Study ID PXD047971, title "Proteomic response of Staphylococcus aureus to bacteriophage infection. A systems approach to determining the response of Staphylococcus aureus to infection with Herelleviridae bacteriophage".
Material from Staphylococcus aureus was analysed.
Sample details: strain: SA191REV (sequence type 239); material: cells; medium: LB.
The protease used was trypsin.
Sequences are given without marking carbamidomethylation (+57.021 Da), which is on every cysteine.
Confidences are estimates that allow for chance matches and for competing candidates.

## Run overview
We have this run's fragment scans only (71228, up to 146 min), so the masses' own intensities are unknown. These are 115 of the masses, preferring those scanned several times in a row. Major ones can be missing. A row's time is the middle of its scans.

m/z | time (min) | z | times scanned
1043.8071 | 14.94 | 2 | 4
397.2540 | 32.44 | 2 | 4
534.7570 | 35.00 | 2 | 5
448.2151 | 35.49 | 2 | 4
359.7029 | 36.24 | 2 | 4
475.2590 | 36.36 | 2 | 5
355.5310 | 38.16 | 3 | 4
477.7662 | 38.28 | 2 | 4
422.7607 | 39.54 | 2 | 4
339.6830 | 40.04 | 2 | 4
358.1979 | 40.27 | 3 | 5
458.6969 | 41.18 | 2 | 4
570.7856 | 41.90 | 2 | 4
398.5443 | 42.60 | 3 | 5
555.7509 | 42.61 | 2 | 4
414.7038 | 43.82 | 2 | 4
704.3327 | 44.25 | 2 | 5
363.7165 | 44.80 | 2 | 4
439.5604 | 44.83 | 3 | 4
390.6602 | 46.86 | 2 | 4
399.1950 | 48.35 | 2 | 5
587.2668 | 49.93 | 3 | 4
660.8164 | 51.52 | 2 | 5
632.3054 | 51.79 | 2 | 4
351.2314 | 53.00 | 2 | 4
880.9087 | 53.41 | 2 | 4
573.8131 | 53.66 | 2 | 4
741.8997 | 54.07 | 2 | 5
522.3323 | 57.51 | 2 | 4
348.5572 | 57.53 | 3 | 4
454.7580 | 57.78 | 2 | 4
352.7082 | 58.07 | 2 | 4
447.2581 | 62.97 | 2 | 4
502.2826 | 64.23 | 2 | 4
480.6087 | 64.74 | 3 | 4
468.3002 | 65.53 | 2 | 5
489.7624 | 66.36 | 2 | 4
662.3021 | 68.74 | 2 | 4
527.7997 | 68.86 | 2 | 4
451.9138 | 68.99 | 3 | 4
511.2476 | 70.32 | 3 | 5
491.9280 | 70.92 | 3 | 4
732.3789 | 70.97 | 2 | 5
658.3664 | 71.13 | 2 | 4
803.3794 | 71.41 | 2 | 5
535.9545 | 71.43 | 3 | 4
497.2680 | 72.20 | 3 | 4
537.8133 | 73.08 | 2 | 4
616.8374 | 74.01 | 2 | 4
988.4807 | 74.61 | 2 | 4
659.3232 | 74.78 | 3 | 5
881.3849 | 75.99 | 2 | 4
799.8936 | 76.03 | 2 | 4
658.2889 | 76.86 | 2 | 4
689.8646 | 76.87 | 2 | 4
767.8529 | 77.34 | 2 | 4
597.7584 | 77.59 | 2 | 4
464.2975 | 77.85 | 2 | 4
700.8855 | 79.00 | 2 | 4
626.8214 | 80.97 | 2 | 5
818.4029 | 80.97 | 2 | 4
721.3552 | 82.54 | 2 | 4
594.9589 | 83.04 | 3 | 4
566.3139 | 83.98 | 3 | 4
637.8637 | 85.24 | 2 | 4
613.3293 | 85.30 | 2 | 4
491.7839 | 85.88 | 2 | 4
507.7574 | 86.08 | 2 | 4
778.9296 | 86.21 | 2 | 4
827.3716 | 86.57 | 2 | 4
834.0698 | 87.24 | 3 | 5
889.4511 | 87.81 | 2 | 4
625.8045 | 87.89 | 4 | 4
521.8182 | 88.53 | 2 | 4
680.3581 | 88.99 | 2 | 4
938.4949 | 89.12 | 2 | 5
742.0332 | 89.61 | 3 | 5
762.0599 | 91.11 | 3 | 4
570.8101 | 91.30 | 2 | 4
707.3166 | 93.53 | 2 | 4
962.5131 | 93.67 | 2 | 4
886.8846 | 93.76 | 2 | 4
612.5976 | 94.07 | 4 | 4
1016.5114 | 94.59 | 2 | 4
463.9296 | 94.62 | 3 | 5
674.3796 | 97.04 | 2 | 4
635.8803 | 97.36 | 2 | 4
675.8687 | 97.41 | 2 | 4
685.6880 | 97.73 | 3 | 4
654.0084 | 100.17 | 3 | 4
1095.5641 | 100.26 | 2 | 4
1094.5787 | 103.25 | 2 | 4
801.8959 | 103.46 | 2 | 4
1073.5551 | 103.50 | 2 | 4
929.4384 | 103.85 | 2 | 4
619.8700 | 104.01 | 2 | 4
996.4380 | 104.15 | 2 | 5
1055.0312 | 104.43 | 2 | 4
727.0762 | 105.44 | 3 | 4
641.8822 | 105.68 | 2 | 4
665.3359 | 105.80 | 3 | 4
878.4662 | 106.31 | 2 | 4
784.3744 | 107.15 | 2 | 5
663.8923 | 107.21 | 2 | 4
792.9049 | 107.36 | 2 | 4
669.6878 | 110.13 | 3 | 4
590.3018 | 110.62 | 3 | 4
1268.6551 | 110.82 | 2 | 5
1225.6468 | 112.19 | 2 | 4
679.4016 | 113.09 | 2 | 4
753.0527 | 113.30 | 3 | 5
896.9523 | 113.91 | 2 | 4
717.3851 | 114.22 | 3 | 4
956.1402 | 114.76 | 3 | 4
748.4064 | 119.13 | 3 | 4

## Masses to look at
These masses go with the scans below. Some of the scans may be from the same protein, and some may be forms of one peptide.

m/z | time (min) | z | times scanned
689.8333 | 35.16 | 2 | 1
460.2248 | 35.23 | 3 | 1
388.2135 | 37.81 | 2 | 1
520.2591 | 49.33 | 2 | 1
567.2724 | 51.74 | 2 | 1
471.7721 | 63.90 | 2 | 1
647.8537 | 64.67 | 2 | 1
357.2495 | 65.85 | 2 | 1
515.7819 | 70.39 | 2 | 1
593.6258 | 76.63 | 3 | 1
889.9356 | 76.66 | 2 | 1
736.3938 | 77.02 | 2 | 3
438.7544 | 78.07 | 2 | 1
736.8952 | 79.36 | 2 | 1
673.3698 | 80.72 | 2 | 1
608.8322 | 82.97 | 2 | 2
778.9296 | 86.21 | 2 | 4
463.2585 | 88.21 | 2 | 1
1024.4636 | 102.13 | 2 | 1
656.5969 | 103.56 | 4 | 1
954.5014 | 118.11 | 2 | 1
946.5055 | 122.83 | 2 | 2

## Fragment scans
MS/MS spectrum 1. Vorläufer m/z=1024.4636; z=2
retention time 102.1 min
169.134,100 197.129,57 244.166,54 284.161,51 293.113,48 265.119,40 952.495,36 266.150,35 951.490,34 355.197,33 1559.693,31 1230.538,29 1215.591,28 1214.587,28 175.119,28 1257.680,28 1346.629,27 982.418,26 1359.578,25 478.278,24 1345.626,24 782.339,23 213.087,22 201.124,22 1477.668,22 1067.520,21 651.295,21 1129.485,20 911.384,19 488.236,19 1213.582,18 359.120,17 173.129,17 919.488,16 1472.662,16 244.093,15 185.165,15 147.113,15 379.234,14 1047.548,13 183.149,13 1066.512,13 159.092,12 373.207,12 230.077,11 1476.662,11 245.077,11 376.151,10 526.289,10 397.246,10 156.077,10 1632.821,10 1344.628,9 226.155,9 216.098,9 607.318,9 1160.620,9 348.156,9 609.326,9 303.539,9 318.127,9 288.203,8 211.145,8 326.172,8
Best match: YEPVSLETFAEMYDEPK (0.99)
Explained peaks: {"147.113": "y1", "226.155": "y2-H2O", "244.166": "y2", "265.119": "a2", "266.150": "PVS-H2O internal", "284.161": "PVS internal", "293.113": "b2", "326.172": "EPV internal", "348.156": "FAE internal", "355.197": "y3-H2O", "373.207": "y3", "397.246": "PVSL internal", "488.236": "y4", "526.289": "PVSLE internal", "651.295": "y5", "782.339": "y6", "911.384": "y7", "982.418": "y8", "1066.512": "b9", "1129.485": "y9", "1230.538": "y10", "1359.578": "y11", "1472.662": "y12", "1559.693": "y13"}
Probably co-isolated: VLDNEMMFDGSSIEGFVR [z=2] - y1 175.119, y4 478.278, y5 607.318, y9 951.490, y11 1213.582, y12 1344.628

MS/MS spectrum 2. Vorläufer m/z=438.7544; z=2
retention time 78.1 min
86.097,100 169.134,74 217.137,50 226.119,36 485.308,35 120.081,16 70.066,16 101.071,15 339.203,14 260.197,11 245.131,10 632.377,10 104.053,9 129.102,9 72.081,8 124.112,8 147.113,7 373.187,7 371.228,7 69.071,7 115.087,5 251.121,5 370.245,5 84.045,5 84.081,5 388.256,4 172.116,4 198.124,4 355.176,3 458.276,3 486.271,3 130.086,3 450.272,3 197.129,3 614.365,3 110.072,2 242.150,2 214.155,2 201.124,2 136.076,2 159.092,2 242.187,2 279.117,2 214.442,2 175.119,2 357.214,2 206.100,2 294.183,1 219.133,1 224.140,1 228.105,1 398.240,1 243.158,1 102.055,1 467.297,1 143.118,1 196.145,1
Best match: IMFPQLK (0.98)
Explained peaks: {"70.066": "Imm-P", "84.045": "Imm-Q-NH3", "84.081": "Imm-K-NH3", "86.097": "Imm-L/I", "101.071": "Imm-Q", "104.053": "Imm-M", "120.081": "Imm-F", "129.102": "y1-H2O", "130.086": "y1-NH3", "147.113": "y1", "198.124": "PQ-CO internal", "214.155": "QL-CO internal", "217.137": "a2", "226.119": "PQ internal", "242.150": "QL internal", "242.187": "y2-H2O", "243.158": "y4++", "245.131": "b2", "251.121": "MF-CO internal", "260.197": "y2", "279.117": "MF internal", "339.203": "PQL internal", "370.245": "y3-H2O", "371.228": "y3-NH3", "373.187": "FPQ internal", "388.256": "y3", "467.297": "y4-H2O", "485.308": "y4", "486.271": "FPQL internal", "632.377": "y5"}

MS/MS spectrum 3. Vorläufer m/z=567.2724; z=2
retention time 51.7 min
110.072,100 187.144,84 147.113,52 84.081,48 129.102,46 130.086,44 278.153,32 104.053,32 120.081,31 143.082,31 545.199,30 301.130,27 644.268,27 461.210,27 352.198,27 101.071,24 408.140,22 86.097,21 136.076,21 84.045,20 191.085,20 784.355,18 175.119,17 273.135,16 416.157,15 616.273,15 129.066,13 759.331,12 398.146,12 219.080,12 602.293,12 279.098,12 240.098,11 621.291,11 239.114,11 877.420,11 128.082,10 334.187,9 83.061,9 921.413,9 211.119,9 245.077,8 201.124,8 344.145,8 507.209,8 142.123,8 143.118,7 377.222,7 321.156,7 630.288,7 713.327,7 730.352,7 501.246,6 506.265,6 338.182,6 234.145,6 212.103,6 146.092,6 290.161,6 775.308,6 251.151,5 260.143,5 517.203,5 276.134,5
Best match: QQFQTYYR (0.99)
Explained peaks: {"84.045": "Imm-Q-NH3", "101.071": "a1", "120.081": "Imm-F", "136.076": "Imm-Y", "175.119": "y1", "239.114": "b2-H2O", "240.098": "b2-NH3", "321.156": "y2-NH3", "338.182": "y2", "501.246": "y3", "602.293": "y4", "616.273": "b5-NH3", "713.327": "y5-NH3", "730.352": "y5", "877.420": "y6"}

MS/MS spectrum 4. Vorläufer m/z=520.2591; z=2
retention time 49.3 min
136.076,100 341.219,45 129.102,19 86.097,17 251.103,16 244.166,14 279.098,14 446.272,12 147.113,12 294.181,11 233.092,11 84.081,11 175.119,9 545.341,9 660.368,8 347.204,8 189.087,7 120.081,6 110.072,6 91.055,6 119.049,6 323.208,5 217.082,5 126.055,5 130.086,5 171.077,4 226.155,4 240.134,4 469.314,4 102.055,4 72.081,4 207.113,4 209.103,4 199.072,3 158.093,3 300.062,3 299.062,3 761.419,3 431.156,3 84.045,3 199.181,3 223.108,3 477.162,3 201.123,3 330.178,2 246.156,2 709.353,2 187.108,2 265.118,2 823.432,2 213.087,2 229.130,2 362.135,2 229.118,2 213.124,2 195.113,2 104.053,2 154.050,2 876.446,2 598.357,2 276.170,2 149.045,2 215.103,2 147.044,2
Best match: ESYDVVTAR (0.90)
Explained peaks: {"72.081": "Imm-V", "84.045": "Imm-E-H2O", "102.055": "a1", "136.076": "Imm-Y", "158.093": "y1-NH3", "175.119": "y1", "189.087": "a2", "199.072": "b2-H2O", "217.082": "b2", "229.130": "y2-NH3", "246.156": "y2", "330.178": "y3-NH3", "347.204": "y3", "362.135": "b3-H2O", "446.272": "y4", "477.162": "b4-H2O", "545.341": "y5", "660.368": "y6", "823.432": "y7"}

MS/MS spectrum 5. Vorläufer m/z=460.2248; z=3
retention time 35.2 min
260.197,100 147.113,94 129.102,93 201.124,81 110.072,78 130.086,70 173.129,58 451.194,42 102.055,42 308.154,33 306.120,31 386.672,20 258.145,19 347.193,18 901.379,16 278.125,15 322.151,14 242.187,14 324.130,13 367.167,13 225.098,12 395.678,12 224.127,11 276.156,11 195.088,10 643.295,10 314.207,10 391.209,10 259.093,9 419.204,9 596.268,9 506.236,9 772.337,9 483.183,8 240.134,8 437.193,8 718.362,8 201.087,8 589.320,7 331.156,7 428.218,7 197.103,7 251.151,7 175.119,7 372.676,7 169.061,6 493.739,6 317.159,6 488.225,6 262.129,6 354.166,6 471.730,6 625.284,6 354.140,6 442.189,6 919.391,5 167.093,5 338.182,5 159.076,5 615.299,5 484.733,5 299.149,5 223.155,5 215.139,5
Best match: EGHLSHEEIAEK (0.99)
Explained peaks: {"102.055": "a1", "110.072": "Imm-H", "129.102": "y1-H2O", "130.086": "y1-NH3", "147.113": "y1", "159.076": "a2", "167.093": "GH-CO internal", "169.061": "b2-H2O", "173.129": "LS-CO internal", "195.088": "GH internal", "197.103": "SH-CO internal", "201.087": "AE internal", "201.124": "LS internal", "223.155": "HL-CO internal", "225.098": "SH internal", "251.151": "HL internal", "258.145": "y2-H2O", "259.093": "EE internal", "276.156": "y2", "306.120": "b3-H2O", "322.151": "b6-H2O++", "324.130": "b3", "331.156": "b6++", "338.182": "HLS internal", "347.193": "y3", "354.140": "SHE internal", "386.672": "b7-H2O++", "395.678": "b7++", "419.204": "b4-H2O", "428.218": "y7++", "451.194": "b8-H2O++", "471.730": "y8++", "483.183": "SHEE internal", "506.236": "b5-H2O", "589.320": "y5", "643.295": "b6-H2O", "718.362": "y6", "772.337": "b7-H2O", "901.379": "b8-H2O", "919.391": "b8"}

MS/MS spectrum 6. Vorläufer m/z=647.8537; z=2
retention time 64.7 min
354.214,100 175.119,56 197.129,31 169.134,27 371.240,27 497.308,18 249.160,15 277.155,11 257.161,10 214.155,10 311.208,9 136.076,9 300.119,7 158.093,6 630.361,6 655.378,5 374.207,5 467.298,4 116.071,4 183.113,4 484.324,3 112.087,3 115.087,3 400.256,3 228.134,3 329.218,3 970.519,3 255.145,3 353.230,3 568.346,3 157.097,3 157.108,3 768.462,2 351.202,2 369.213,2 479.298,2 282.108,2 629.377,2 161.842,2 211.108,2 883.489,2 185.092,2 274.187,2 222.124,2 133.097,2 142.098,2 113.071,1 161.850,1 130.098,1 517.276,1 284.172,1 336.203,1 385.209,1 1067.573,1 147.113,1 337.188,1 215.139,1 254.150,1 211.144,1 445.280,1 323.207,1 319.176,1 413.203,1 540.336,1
Best match: LNPSDLSAPPGVK (0.90)
Explained peaks: {"147.113": "y1", "211.108": "b2-NH3", "228.134": "b2", "400.256": "y4", "497.308": "y5", "568.346": "y6", "655.378": "y7", "768.462": "y8", "883.489": "y9", "970.519": "y10", "1067.573": "y11"}

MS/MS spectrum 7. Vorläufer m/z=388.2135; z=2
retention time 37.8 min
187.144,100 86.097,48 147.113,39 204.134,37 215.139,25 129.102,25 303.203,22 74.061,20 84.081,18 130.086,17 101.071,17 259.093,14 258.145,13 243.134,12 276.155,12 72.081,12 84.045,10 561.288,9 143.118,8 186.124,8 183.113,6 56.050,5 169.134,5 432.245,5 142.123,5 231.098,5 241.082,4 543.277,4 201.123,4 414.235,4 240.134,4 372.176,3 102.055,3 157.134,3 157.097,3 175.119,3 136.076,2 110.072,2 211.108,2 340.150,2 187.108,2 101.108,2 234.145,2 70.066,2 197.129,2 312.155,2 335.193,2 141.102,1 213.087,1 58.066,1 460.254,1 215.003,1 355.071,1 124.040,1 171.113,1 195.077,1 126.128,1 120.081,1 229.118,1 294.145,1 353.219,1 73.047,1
Best match: TLEEVGK (0.99)
Explained peaks: {"72.081": "Imm-V", "74.061": "a1", "84.045": "Imm-E-H2O", "84.081": "Imm-K-NH3", "86.097": "Imm-L/I", "101.108": "Imm-K", "102.055": "Imm-E", "129.102": "y1-H2O", "130.086": "y1-NH3", "147.113": "y1", "157.097": "VG internal", "186.124": "y2-H2O", "187.108": "y2-NH3", "187.144": "a2", "197.129": "b2-H2O", "201.123": "EV-CO internal", "204.134": "y2", "211.108": "EV-H2O internal", "215.139": "b2", "229.118": "EV internal", "231.098": "EE-CO internal", "241.082": "EE-H2O internal", "243.134": "LE internal", "259.093": "EE internal", "303.203": "y3", "372.176": "LEE internal", "414.235": "y4-H2O", "432.245": "y4", "543.277": "y5-H2O", "561.288": "y5"}

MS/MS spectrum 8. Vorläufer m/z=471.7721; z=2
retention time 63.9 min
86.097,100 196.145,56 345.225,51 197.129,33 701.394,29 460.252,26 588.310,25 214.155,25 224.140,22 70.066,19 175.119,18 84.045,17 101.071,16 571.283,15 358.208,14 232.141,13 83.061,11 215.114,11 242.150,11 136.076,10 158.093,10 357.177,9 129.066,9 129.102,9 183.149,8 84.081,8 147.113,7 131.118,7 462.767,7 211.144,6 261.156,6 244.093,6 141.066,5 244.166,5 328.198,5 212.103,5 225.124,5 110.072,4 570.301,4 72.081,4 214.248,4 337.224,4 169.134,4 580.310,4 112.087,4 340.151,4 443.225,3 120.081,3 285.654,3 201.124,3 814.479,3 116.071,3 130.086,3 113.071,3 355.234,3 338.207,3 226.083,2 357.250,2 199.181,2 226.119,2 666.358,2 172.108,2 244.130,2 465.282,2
Best match: QLLQDLGR (0.99)
Explained peaks: {"84.045": "Imm-Q-NH3", "86.097": "Imm-L/I", "101.071": "a1", "112.087": "Imm-R-NH3", "158.093": "y1-NH3", "175.119": "y1", "214.155": "a2", "215.114": "y2-NH3", "224.140": "b2-H2O", "225.124": "b2-NH3", "232.141": "y2", "242.150": "b2", "244.093": "QD internal", "285.654": "y5-H2O++", "328.198": "y3-NH3", "337.224": "b3-H2O", "338.207": "b3-NH3", "345.225": "y3", "355.234": "b3", "357.177": "LQD internal", "443.225": "y4-NH3", "460.252": "y4", "462.767": "parent-H2O++", "465.282": "b4-H2O", "570.301": "y5-H2O", "571.283": "y5-NH3", "580.310": "b5-H2O", "588.310": "y5", "701.394": "y6", "814.479": "y7"}

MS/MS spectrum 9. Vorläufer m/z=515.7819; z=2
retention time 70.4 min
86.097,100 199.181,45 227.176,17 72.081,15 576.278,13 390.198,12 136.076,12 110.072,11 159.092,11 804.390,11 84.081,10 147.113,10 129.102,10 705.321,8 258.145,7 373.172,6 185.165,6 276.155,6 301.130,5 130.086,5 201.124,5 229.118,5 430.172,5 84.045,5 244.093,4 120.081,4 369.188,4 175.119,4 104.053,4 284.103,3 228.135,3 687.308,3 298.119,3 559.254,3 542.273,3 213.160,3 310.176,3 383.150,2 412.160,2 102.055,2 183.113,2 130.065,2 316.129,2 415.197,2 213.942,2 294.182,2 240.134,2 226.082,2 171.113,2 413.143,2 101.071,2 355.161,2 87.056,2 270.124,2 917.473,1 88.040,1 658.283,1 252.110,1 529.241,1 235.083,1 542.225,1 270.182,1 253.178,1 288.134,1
Best match: LLVEWNEK (0.99)
Explained peaks: {"72.081": "Imm-V", "84.045": "Imm-E-H2O", "84.081": "Imm-K-NH3", "86.097": "Imm-L/I", "87.056": "Imm-N", "102.055": "Imm-E", "129.102": "y1-H2O", "130.086": "y1-NH3", "147.113": "y1", "159.092": "Imm-W", "185.165": "LV-CO internal", "199.181": "a2", "201.124": "VE-CO internal", "213.160": "LV internal", "226.082": "NE-H2O internal", "227.176": "b2", "229.118": "VE internal", "244.093": "NE internal", "258.145": "y2-H2O", "276.155": "y2", "288.134": "EW-CO internal", "298.119": "EW-H2O internal", "301.130": "WN internal", "316.129": "EW internal", "373.172": "y3-NH3", "390.198": "y3", "412.160": "EWN-H2O internal", "415.197": "VEW internal", "430.172": "EWN internal", "529.241": "VEWN internal", "559.254": "y4-NH3", "576.278": "y4", "687.308": "y5-H2O", "705.321": "y5", "804.390": "y6", "917.473": "y7"}

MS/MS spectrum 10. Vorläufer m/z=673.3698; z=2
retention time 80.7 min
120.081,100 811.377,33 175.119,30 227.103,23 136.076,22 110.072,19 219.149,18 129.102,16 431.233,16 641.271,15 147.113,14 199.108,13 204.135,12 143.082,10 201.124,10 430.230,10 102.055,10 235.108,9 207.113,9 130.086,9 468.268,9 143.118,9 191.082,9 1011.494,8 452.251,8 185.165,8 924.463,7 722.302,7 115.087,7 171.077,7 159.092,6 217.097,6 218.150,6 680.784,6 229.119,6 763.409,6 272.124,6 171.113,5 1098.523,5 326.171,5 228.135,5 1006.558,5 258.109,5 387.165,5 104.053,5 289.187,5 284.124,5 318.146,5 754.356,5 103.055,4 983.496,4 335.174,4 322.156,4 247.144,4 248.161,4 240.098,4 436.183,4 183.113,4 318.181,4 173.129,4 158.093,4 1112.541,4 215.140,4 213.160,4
Best match: IPEVENLVYAAK (0.90)
Explained peaks: {"102.055": "Imm-E", "129.102": "y1-H2O", "130.086": "y1-NH3", "136.076": "Imm-Y", "147.113": "y1", "201.124": "y2-NH3", "218.150": "y2", "289.187": "y3", "452.251": "y4", "1006.558": "y9"}
Probably co-isolated: FSTSIGLGMYDR [z=2] - y1 175.119, b2 235.108, y5 641.271, y6 754.356, y7 811.377, y8 924.463, y9 1011.494, y10 1112.541

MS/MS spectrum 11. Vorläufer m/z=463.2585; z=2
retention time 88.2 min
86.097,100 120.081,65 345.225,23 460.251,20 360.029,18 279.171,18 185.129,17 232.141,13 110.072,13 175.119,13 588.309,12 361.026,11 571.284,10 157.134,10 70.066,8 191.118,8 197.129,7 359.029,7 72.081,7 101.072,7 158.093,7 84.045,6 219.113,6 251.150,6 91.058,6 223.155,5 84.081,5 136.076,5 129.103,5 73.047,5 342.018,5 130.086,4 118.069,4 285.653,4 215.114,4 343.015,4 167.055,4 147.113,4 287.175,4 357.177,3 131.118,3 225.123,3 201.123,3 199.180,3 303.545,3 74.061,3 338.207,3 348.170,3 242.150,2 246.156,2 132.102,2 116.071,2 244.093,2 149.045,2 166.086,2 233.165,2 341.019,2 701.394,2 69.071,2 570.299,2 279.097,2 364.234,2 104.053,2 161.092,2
Relative to scan 8, this peptide measures about 17.03 Da lighter. Recurring here: that scan's y1, y2, y3, y4, y5 and y6. Shifted by that mass: that scan's b2 to 225.123, b3 to 338.207.
Best match: (pyro)-QLLQDLGR (0.99)
Explained peaks: {"84.045": "a1", "86.097": "Imm-L/I", "101.072": "Imm-Q", "158.093": "y1-NH3", "175.119": "y1", "197.129": "a2", "215.114": "y2-NH3", "225.123": "b2", "232.141": "y2", "242.150": "LQ internal", "244.093": "QD internal", "285.653": "y5-H2O++", "338.207": "b3", "345.225": "y3", "357.177": "LQD internal", "460.251": "y4", "570.299": "y5-H2O", "571.284": "y5-NH3", "588.309": "y5", "701.394": "y6"}

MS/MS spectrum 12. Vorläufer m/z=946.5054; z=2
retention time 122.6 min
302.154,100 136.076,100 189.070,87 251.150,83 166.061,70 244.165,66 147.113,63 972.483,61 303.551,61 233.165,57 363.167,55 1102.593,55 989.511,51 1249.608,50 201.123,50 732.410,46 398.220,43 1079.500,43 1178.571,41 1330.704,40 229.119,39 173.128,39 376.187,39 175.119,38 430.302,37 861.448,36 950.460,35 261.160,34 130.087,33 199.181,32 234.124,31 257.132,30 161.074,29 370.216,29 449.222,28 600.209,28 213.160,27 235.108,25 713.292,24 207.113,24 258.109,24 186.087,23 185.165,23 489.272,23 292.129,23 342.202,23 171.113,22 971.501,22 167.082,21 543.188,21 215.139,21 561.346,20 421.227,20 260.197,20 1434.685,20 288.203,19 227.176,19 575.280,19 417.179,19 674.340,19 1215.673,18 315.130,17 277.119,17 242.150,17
Best match: GMLFLDLIQEGNMGLIK (0.99)
Explained peaks: {"130.087": "y1-NH3", "147.113": "y1", "161.074": "a2", "189.070": "b2", "260.197": "y2", "302.154": "b3", "315.130": "QEG internal", "342.202": "LDL internal", "376.187": "FLD internal", "421.227": "a4", "430.302": "y4", "449.222": "b4", "489.272": "LFLD internal", "561.346": "y5", "732.410": "y7", "861.448": "y8", "971.501": "y9-H2O", "972.483": "y9-NH3", "989.511": "y9", "1102.593": "y10", "1215.673": "y11", "1330.704": "y12"}
Probably co-isolated: SLEEGQAVEFEVVEGDR [z=2] - y1 175.119, b2 201.123, y5 575.280, y8 950.460, y9 1079.500, y10 1178.571, y11 1249.608, y13 1434.685

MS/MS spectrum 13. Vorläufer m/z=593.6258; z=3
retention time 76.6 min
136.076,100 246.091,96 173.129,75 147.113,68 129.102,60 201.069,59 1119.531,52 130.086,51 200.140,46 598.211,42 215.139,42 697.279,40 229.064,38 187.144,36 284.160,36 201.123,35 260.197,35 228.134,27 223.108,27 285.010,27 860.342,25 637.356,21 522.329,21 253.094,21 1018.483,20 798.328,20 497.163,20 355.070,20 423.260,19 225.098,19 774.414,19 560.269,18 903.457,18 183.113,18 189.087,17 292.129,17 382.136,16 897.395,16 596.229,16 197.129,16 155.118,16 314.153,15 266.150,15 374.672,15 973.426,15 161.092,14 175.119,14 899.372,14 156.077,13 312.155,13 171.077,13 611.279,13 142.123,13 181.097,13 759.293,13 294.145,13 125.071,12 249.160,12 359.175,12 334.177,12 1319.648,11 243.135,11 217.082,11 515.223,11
Best match: MNLTSITDEHDVYLK (0.99)
Explained peaks: {"129.102": "y1-H2O", "130.086": "y1-NH3", "136.076": "Imm-Y", "147.113": "y1", "229.064": "b2-NH3", "246.091": "b2", "260.197": "y2", "359.175": "b3", "382.136": "DEH internal", "423.260": "y3", "497.163": "DEHD internal", "515.223": "HDVY internal", "522.329": "y4", "560.269": "y9++", "637.356": "y5", "774.414": "y6", "903.457": "y7", "1018.483": "y8", "1119.531": "y9", "1319.648": "y11"}

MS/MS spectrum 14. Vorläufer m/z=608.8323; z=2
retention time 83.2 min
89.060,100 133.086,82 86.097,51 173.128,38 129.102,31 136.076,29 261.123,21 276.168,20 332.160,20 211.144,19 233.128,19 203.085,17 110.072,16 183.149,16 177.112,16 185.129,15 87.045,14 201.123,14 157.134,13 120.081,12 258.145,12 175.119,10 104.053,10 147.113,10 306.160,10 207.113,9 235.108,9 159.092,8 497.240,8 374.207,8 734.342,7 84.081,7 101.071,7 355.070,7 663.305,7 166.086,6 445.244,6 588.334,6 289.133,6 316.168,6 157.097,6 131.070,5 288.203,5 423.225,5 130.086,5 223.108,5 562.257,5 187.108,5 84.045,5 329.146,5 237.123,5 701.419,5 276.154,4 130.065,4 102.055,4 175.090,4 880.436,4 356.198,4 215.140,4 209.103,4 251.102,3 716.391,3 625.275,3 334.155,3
Best match: TVEWLAEQLK (0.90)
Explained peaks: {"84.045": "Imm-E-H2O", "84.081": "Imm-K-NH3", "86.097": "Imm-L/I", "101.071": "Imm-Q", "102.055": "Imm-E", "129.102": "y1-H2O", "130.086": "y1-NH3", "147.113": "y1", "159.092": "Imm-W", "173.128": "a2", "201.123": "b2", "588.334": "y5", "701.419": "y6"}

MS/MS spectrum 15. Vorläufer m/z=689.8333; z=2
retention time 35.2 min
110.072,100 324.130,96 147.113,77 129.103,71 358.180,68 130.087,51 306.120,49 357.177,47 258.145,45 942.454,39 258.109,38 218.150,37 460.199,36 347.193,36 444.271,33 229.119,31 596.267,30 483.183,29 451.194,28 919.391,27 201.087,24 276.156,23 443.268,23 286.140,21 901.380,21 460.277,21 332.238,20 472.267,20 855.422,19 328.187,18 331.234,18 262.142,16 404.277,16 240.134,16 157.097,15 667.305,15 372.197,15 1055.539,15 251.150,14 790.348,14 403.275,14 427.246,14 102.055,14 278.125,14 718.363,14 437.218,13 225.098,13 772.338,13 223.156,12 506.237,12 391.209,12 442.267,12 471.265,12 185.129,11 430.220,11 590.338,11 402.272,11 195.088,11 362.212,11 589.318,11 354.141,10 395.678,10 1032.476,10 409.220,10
Same neutral mass as scan 5, at another charge and at about the same time. Recurring here: scan 5's b3, b7++, b8, y1, y2, y3, y5 and y6.
Best match: EGHLSHEEIAEK (0.99)
Explained peaks: {"102.055": "a1", "110.072": "Imm-H", "129.103": "y1-H2O", "130.087": "y1-NH3", "147.113": "y1", "185.129": "IA internal", "195.088": "GH internal", "201.087": "AE internal", "223.156": "HL-CO internal", "225.098": "SH internal", "251.150": "HL internal", "258.145": "y2-H2O", "276.156": "y2", "306.120": "b3-H2O", "324.130": "b3", "347.193": "y3", "354.141": "SHE internal", "395.678": "b7++", "409.220": "a4", "437.218": "b4", "442.267": "y4-H2O", "451.194": "b8-H2O++", "460.199": "b8++", "460.277": "y4", "483.183": "SHEE internal", "506.237": "b5-H2O", "589.318": "y5", "718.363": "y6", "772.338": "b7-H2O", "790.348": "b7", "855.422": "y7", "901.380": "b8-H2O", "919.391": "b8", "942.454": "y8", "1032.476": "b9", "1055.539": "y9"}

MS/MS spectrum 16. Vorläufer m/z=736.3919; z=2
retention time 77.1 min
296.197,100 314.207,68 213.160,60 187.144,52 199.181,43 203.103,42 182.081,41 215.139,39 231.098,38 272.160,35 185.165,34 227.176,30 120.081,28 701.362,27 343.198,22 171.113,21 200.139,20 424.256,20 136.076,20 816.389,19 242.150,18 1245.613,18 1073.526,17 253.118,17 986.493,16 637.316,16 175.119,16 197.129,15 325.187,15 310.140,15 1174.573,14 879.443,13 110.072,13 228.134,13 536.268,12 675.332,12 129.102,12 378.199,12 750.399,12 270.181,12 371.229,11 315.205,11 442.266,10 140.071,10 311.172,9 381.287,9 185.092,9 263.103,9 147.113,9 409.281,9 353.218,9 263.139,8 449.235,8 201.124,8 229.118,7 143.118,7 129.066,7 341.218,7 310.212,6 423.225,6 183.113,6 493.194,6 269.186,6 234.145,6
Best match: LLATSGIDYTYVR (0.99)
Explained peaks: {"136.076": "Imm-Y", "175.119": "y1", "199.181": "a2", "227.176": "b2", "701.362": "y5", "816.389": "y6", "986.493": "y8", "1073.526": "y9", "1174.573": "y10", "1245.613": "y11"}
Probably co-isolated: TEFDVELTSAGSSK [z=2] - y1 147.113, b2 231.098, y2 234.145, y4 378.199, y5 449.235, b4 493.194, y6 536.268, y7 637.316, y8 750.399, y9 879.443

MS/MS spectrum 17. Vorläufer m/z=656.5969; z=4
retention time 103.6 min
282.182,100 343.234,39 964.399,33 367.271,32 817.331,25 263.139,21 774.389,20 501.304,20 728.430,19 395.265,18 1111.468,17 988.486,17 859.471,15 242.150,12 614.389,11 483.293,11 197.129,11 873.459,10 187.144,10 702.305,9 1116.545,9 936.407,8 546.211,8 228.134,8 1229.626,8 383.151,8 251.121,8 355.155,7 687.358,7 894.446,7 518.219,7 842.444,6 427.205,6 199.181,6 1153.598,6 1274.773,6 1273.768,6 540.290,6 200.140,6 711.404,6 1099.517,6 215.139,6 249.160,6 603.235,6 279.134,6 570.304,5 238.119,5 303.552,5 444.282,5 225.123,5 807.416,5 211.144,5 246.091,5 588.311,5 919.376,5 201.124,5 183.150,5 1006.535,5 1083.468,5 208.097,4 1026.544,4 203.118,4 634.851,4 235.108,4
Best match: IQFLNHLASELQLQDVSFIHDR (0.90)
Explained peaks: {"225.123": "b2-NH3", "242.150": "b2", "427.205": "y3", "540.290": "y4", "687.358": "y5", "774.389": "y6", "873.459": "y7", "988.486": "y8", "1099.517": "y9-NH3", "1116.545": "y9", "1153.598": "b10", "1229.626": "y10"}

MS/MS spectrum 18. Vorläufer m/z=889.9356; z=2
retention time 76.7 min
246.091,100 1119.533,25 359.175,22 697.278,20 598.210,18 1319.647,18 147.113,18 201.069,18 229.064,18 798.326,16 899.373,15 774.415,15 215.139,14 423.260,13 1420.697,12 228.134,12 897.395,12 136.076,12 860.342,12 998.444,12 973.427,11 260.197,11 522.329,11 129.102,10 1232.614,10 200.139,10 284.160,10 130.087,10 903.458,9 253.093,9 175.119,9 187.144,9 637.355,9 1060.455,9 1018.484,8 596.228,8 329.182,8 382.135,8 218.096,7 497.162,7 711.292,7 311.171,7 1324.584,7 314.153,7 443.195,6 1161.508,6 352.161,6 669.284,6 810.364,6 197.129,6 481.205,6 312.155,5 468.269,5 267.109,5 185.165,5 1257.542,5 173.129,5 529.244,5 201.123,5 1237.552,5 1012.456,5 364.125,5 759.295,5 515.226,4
Same neutral mass as scan 13, in a different charge state and at about the same time. Recurring here: scan 13's y3, y4, y5, y6, y7, y8, y9 and y11.
Best match: MNLTSITDEHDVYLK (0.99)
Explained peaks: {"129.102": "y1-H2O", "130.087": "y1-NH3", "136.076": "Imm-Y", "147.113": "y1", "173.129": "SI-CO internal", "187.144": "LT-CO internal", "197.129": "LT-H2O internal", "200.139": "NL-CO internal", "201.123": "SI internal", "215.139": "LT internal", "218.096": "a2", "228.134": "NL internal", "229.064": "b2-NH3", "246.091": "b2", "253.093": "HD internal", "260.197": "y2", "267.109": "EH internal", "311.171": "NLT-H2O internal", "329.182": "NLT internal", "352.161": "HDV internal", "359.175": "b3", "364.125": "DEH-H2O internal", "382.135": "DEH internal", "423.260": "y3", "443.195": "b4-NH3", "481.205": "EHDV internal", "497.162": "DEHD internal", "515.226": "HDVY internal", "522.329": "y4", "529.244": "b5-H2O", "637.355": "y5", "774.415": "y6", "903.458": "y7", "1018.484": "y8", "1119.533": "y9", "1232.614": "y10", "1257.542": "b11", "1319.647": "y11", "1420.697": "y12"}

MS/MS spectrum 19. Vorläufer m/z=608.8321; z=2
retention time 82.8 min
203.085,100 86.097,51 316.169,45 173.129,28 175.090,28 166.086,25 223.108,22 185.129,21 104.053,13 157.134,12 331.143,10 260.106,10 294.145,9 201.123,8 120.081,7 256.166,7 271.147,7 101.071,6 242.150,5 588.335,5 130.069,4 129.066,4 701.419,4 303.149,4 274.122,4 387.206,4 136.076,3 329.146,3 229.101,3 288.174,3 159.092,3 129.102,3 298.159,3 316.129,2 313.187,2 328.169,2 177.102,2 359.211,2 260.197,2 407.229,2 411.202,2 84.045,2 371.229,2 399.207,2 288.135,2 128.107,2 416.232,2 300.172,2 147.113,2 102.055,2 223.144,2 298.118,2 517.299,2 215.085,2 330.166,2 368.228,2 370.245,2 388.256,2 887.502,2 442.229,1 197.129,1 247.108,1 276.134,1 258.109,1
Same precursor as scan 14 and at about the same time. The peaks in common include scan 14's b2, y1, y5 and y6.
Best match: TVEWLAEQLK (0.99)
Explained peaks: {"84.045": "Imm-E-H2O", "86.097": "Imm-L/I", "101.071": "Imm-Q", "102.055": "Imm-E", "129.102": "y1-H2O", "147.113": "y1", "159.092": "Imm-W", "173.129": "a2", "201.123": "b2", "260.197": "y2", "329.146": "AEQ internal", "330.166": "b3", "370.245": "y3-H2O", "371.229": "y3-NH3", "388.256": "y3", "442.229": "LAEQ internal", "517.299": "y4", "588.335": "y5", "701.419": "y6", "887.502": "y7"}

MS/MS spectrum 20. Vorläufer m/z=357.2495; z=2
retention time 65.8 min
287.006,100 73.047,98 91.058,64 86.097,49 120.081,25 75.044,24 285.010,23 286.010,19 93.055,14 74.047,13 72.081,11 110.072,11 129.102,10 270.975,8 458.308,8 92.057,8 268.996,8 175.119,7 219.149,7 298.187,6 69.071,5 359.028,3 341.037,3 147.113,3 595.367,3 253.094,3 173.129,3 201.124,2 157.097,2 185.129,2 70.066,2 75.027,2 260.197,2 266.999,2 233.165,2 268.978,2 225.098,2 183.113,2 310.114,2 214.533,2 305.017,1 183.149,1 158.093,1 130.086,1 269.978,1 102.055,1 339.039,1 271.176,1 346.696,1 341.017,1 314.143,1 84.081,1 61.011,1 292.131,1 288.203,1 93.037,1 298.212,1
Best match: no peptide assigned

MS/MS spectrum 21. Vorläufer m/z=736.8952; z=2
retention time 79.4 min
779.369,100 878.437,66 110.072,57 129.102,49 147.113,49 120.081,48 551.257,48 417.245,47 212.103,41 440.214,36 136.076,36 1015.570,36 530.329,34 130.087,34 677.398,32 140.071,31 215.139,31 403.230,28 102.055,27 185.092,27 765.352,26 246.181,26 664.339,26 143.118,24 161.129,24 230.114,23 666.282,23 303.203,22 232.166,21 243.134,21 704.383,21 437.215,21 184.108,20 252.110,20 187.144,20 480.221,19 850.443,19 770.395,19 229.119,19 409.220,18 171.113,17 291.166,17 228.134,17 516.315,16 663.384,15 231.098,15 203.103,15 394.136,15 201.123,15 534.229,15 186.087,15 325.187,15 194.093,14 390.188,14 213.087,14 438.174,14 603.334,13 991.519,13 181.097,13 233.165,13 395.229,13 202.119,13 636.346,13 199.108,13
Best match: QTIDPTLTLEDVK (0.99)
Explained peaks: {"102.055": "Imm-E", "129.102": "y1-H2O", "130.087": "y1-NH3", "147.113": "y1", "202.119": "a2", "212.103": "b2-H2O", "213.087": "b2-NH3", "230.114": "b2", "246.181": "y2", "325.187": "b3-H2O", "440.214": "b4-H2O", "603.334": "y5", "704.383": "y6", "1015.570": "y9"}
Probably co-isolated: LGEHNIDVLEGNEQFINAAK [z=3] - b2 171.113, y4 403.230, b4 437.215, y5 516.315, b5 551.257, y6 663.384, b6 664.339, b7 779.369, b8 878.437, b9 991.519

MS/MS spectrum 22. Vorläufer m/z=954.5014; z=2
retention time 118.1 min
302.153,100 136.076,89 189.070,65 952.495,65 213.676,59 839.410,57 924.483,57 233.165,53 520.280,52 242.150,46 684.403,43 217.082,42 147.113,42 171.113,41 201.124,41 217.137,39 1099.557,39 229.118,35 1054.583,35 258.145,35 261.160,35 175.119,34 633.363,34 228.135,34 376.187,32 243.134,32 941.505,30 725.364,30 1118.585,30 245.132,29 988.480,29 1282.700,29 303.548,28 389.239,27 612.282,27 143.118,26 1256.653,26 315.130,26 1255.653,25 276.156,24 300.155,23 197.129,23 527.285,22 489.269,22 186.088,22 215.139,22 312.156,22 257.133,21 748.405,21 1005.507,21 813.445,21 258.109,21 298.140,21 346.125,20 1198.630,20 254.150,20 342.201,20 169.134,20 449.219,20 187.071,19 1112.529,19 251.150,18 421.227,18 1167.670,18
Against scan 12, the neutral mass is about 15.99 Da heavier. Shared peaks include scan 12's b2, b3, b4 and y1. Shifted by that mass: that scan's y7 to 748.405, y9 to 1005.507, y10 to 1118.585.
Best match: GMLFLDLIQEGNM(ox)GLIK (0.90)
Explained peaks: {"147.113": "y1", "189.070": "b2", "302.153": "b3", "421.227": "a4", "449.219": "b4", "684.403": "y7-CH4SO", "748.405": "y7", "813.445": "y8-CH4SO", "941.505": "y9-CH4SO", "988.480": "y9-NH3", "1005.507": "y9", "1054.583": "y10-CH4SO", "1118.585": "y10", "1167.670": "y11-CH4SO", "1282.700": "y12-CH4SO"}

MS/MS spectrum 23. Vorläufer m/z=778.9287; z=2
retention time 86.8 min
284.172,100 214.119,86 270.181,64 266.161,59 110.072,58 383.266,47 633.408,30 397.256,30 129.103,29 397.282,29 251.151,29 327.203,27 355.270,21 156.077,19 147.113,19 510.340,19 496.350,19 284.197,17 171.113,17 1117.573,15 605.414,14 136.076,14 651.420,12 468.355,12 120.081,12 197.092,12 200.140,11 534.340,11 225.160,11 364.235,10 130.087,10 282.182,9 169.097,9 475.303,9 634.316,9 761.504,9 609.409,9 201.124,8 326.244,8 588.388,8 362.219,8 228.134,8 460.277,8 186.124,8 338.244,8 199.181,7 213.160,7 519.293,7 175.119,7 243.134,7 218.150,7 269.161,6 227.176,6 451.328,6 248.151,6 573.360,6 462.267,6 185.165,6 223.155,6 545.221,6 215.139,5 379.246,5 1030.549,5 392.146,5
Best match: VNLLSAQEEIELAK (0.99)
Explained peaks: {"129.103": "y1-H2O", "130.087": "y1-NH3", "147.113": "y1", "186.124": "a2", "197.092": "b2-NH3", "200.140": "y2-H2O", "201.124": "y2-NH3", "214.119": "b2", "218.150": "y2", "327.203": "b3", "460.277": "y4", "573.360": "y5", "1030.549": "y9", "1117.573": "y10"}

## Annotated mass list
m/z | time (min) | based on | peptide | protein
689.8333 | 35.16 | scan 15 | EGHLSHEEIAEK | sigA
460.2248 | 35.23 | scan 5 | EGHLSHEEIAEK | sigA
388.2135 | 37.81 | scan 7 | TLEEVGK | sigA
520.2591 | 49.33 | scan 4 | ESYDVVTAR | rsmG
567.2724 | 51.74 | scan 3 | QQFQTYYR | rsmG
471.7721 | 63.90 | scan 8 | QLLQDLGR | sigA
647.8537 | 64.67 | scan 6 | LNPSDLSAPPGVK | sigA
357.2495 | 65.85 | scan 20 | not assigned | -
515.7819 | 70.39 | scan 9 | LLVEWNEK | rsmG
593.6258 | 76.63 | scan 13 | MNLTSITDEHDVYLK | rsmG
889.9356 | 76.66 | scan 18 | MNLTSITDEHDVYLK | rsmG
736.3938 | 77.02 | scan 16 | LLATSGIDYTYVR | qorB
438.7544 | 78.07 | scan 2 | IMFPQLK | rsmG
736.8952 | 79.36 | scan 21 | QTIDPTLTLEDVK | sigA
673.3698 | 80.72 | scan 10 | IPEVENLVYAAK | qorB
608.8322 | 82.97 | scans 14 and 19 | TVEWLAEQLK | rsmG
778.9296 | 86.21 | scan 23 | VNLLSAQEEIELAK | sigA
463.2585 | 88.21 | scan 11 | (pyro)-QLLQDLGR | sigA
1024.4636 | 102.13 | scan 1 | YEPVSLETFAEMYDEPK | qorB
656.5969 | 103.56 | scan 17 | IQFLNHLASELQLQDVSFIHDR | rsmG
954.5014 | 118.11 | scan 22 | GMLFLDLIQEGNM(ox)GLIK | sigA
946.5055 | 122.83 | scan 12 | GMLFLDLIQEGNMGLIK | sigA

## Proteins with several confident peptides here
- Scans 1, 10 and 16: 3 peptides of Nucleoside-diphosphate-sugar epimerase (qorB, A0AAN1ZPR7). These scans cover residues 83-94, 127-139 and 221-237 of its 281 residues.
- Scans 2, 3, 4, 9, 13, 14, 17, 18 and 19: 7 peptides of Ribosomal RNA small subunit methyltransferase G (rsmG, P64239). These scans cover residues 2-11, 23-53, 89-95, 106-127 and 138-146 of its 239 residues.
- Scans 5, 6, 7, 8, 11, 12, 15, 21, 22 and 23: 7 peptides of RNA polymerase sigma factor SigA (sigA, P0A0I8). These scans cover residues 11-23, 33-44, 82-94, 109-122, 154-170, 225-232 and 328-334 of its 368 residues.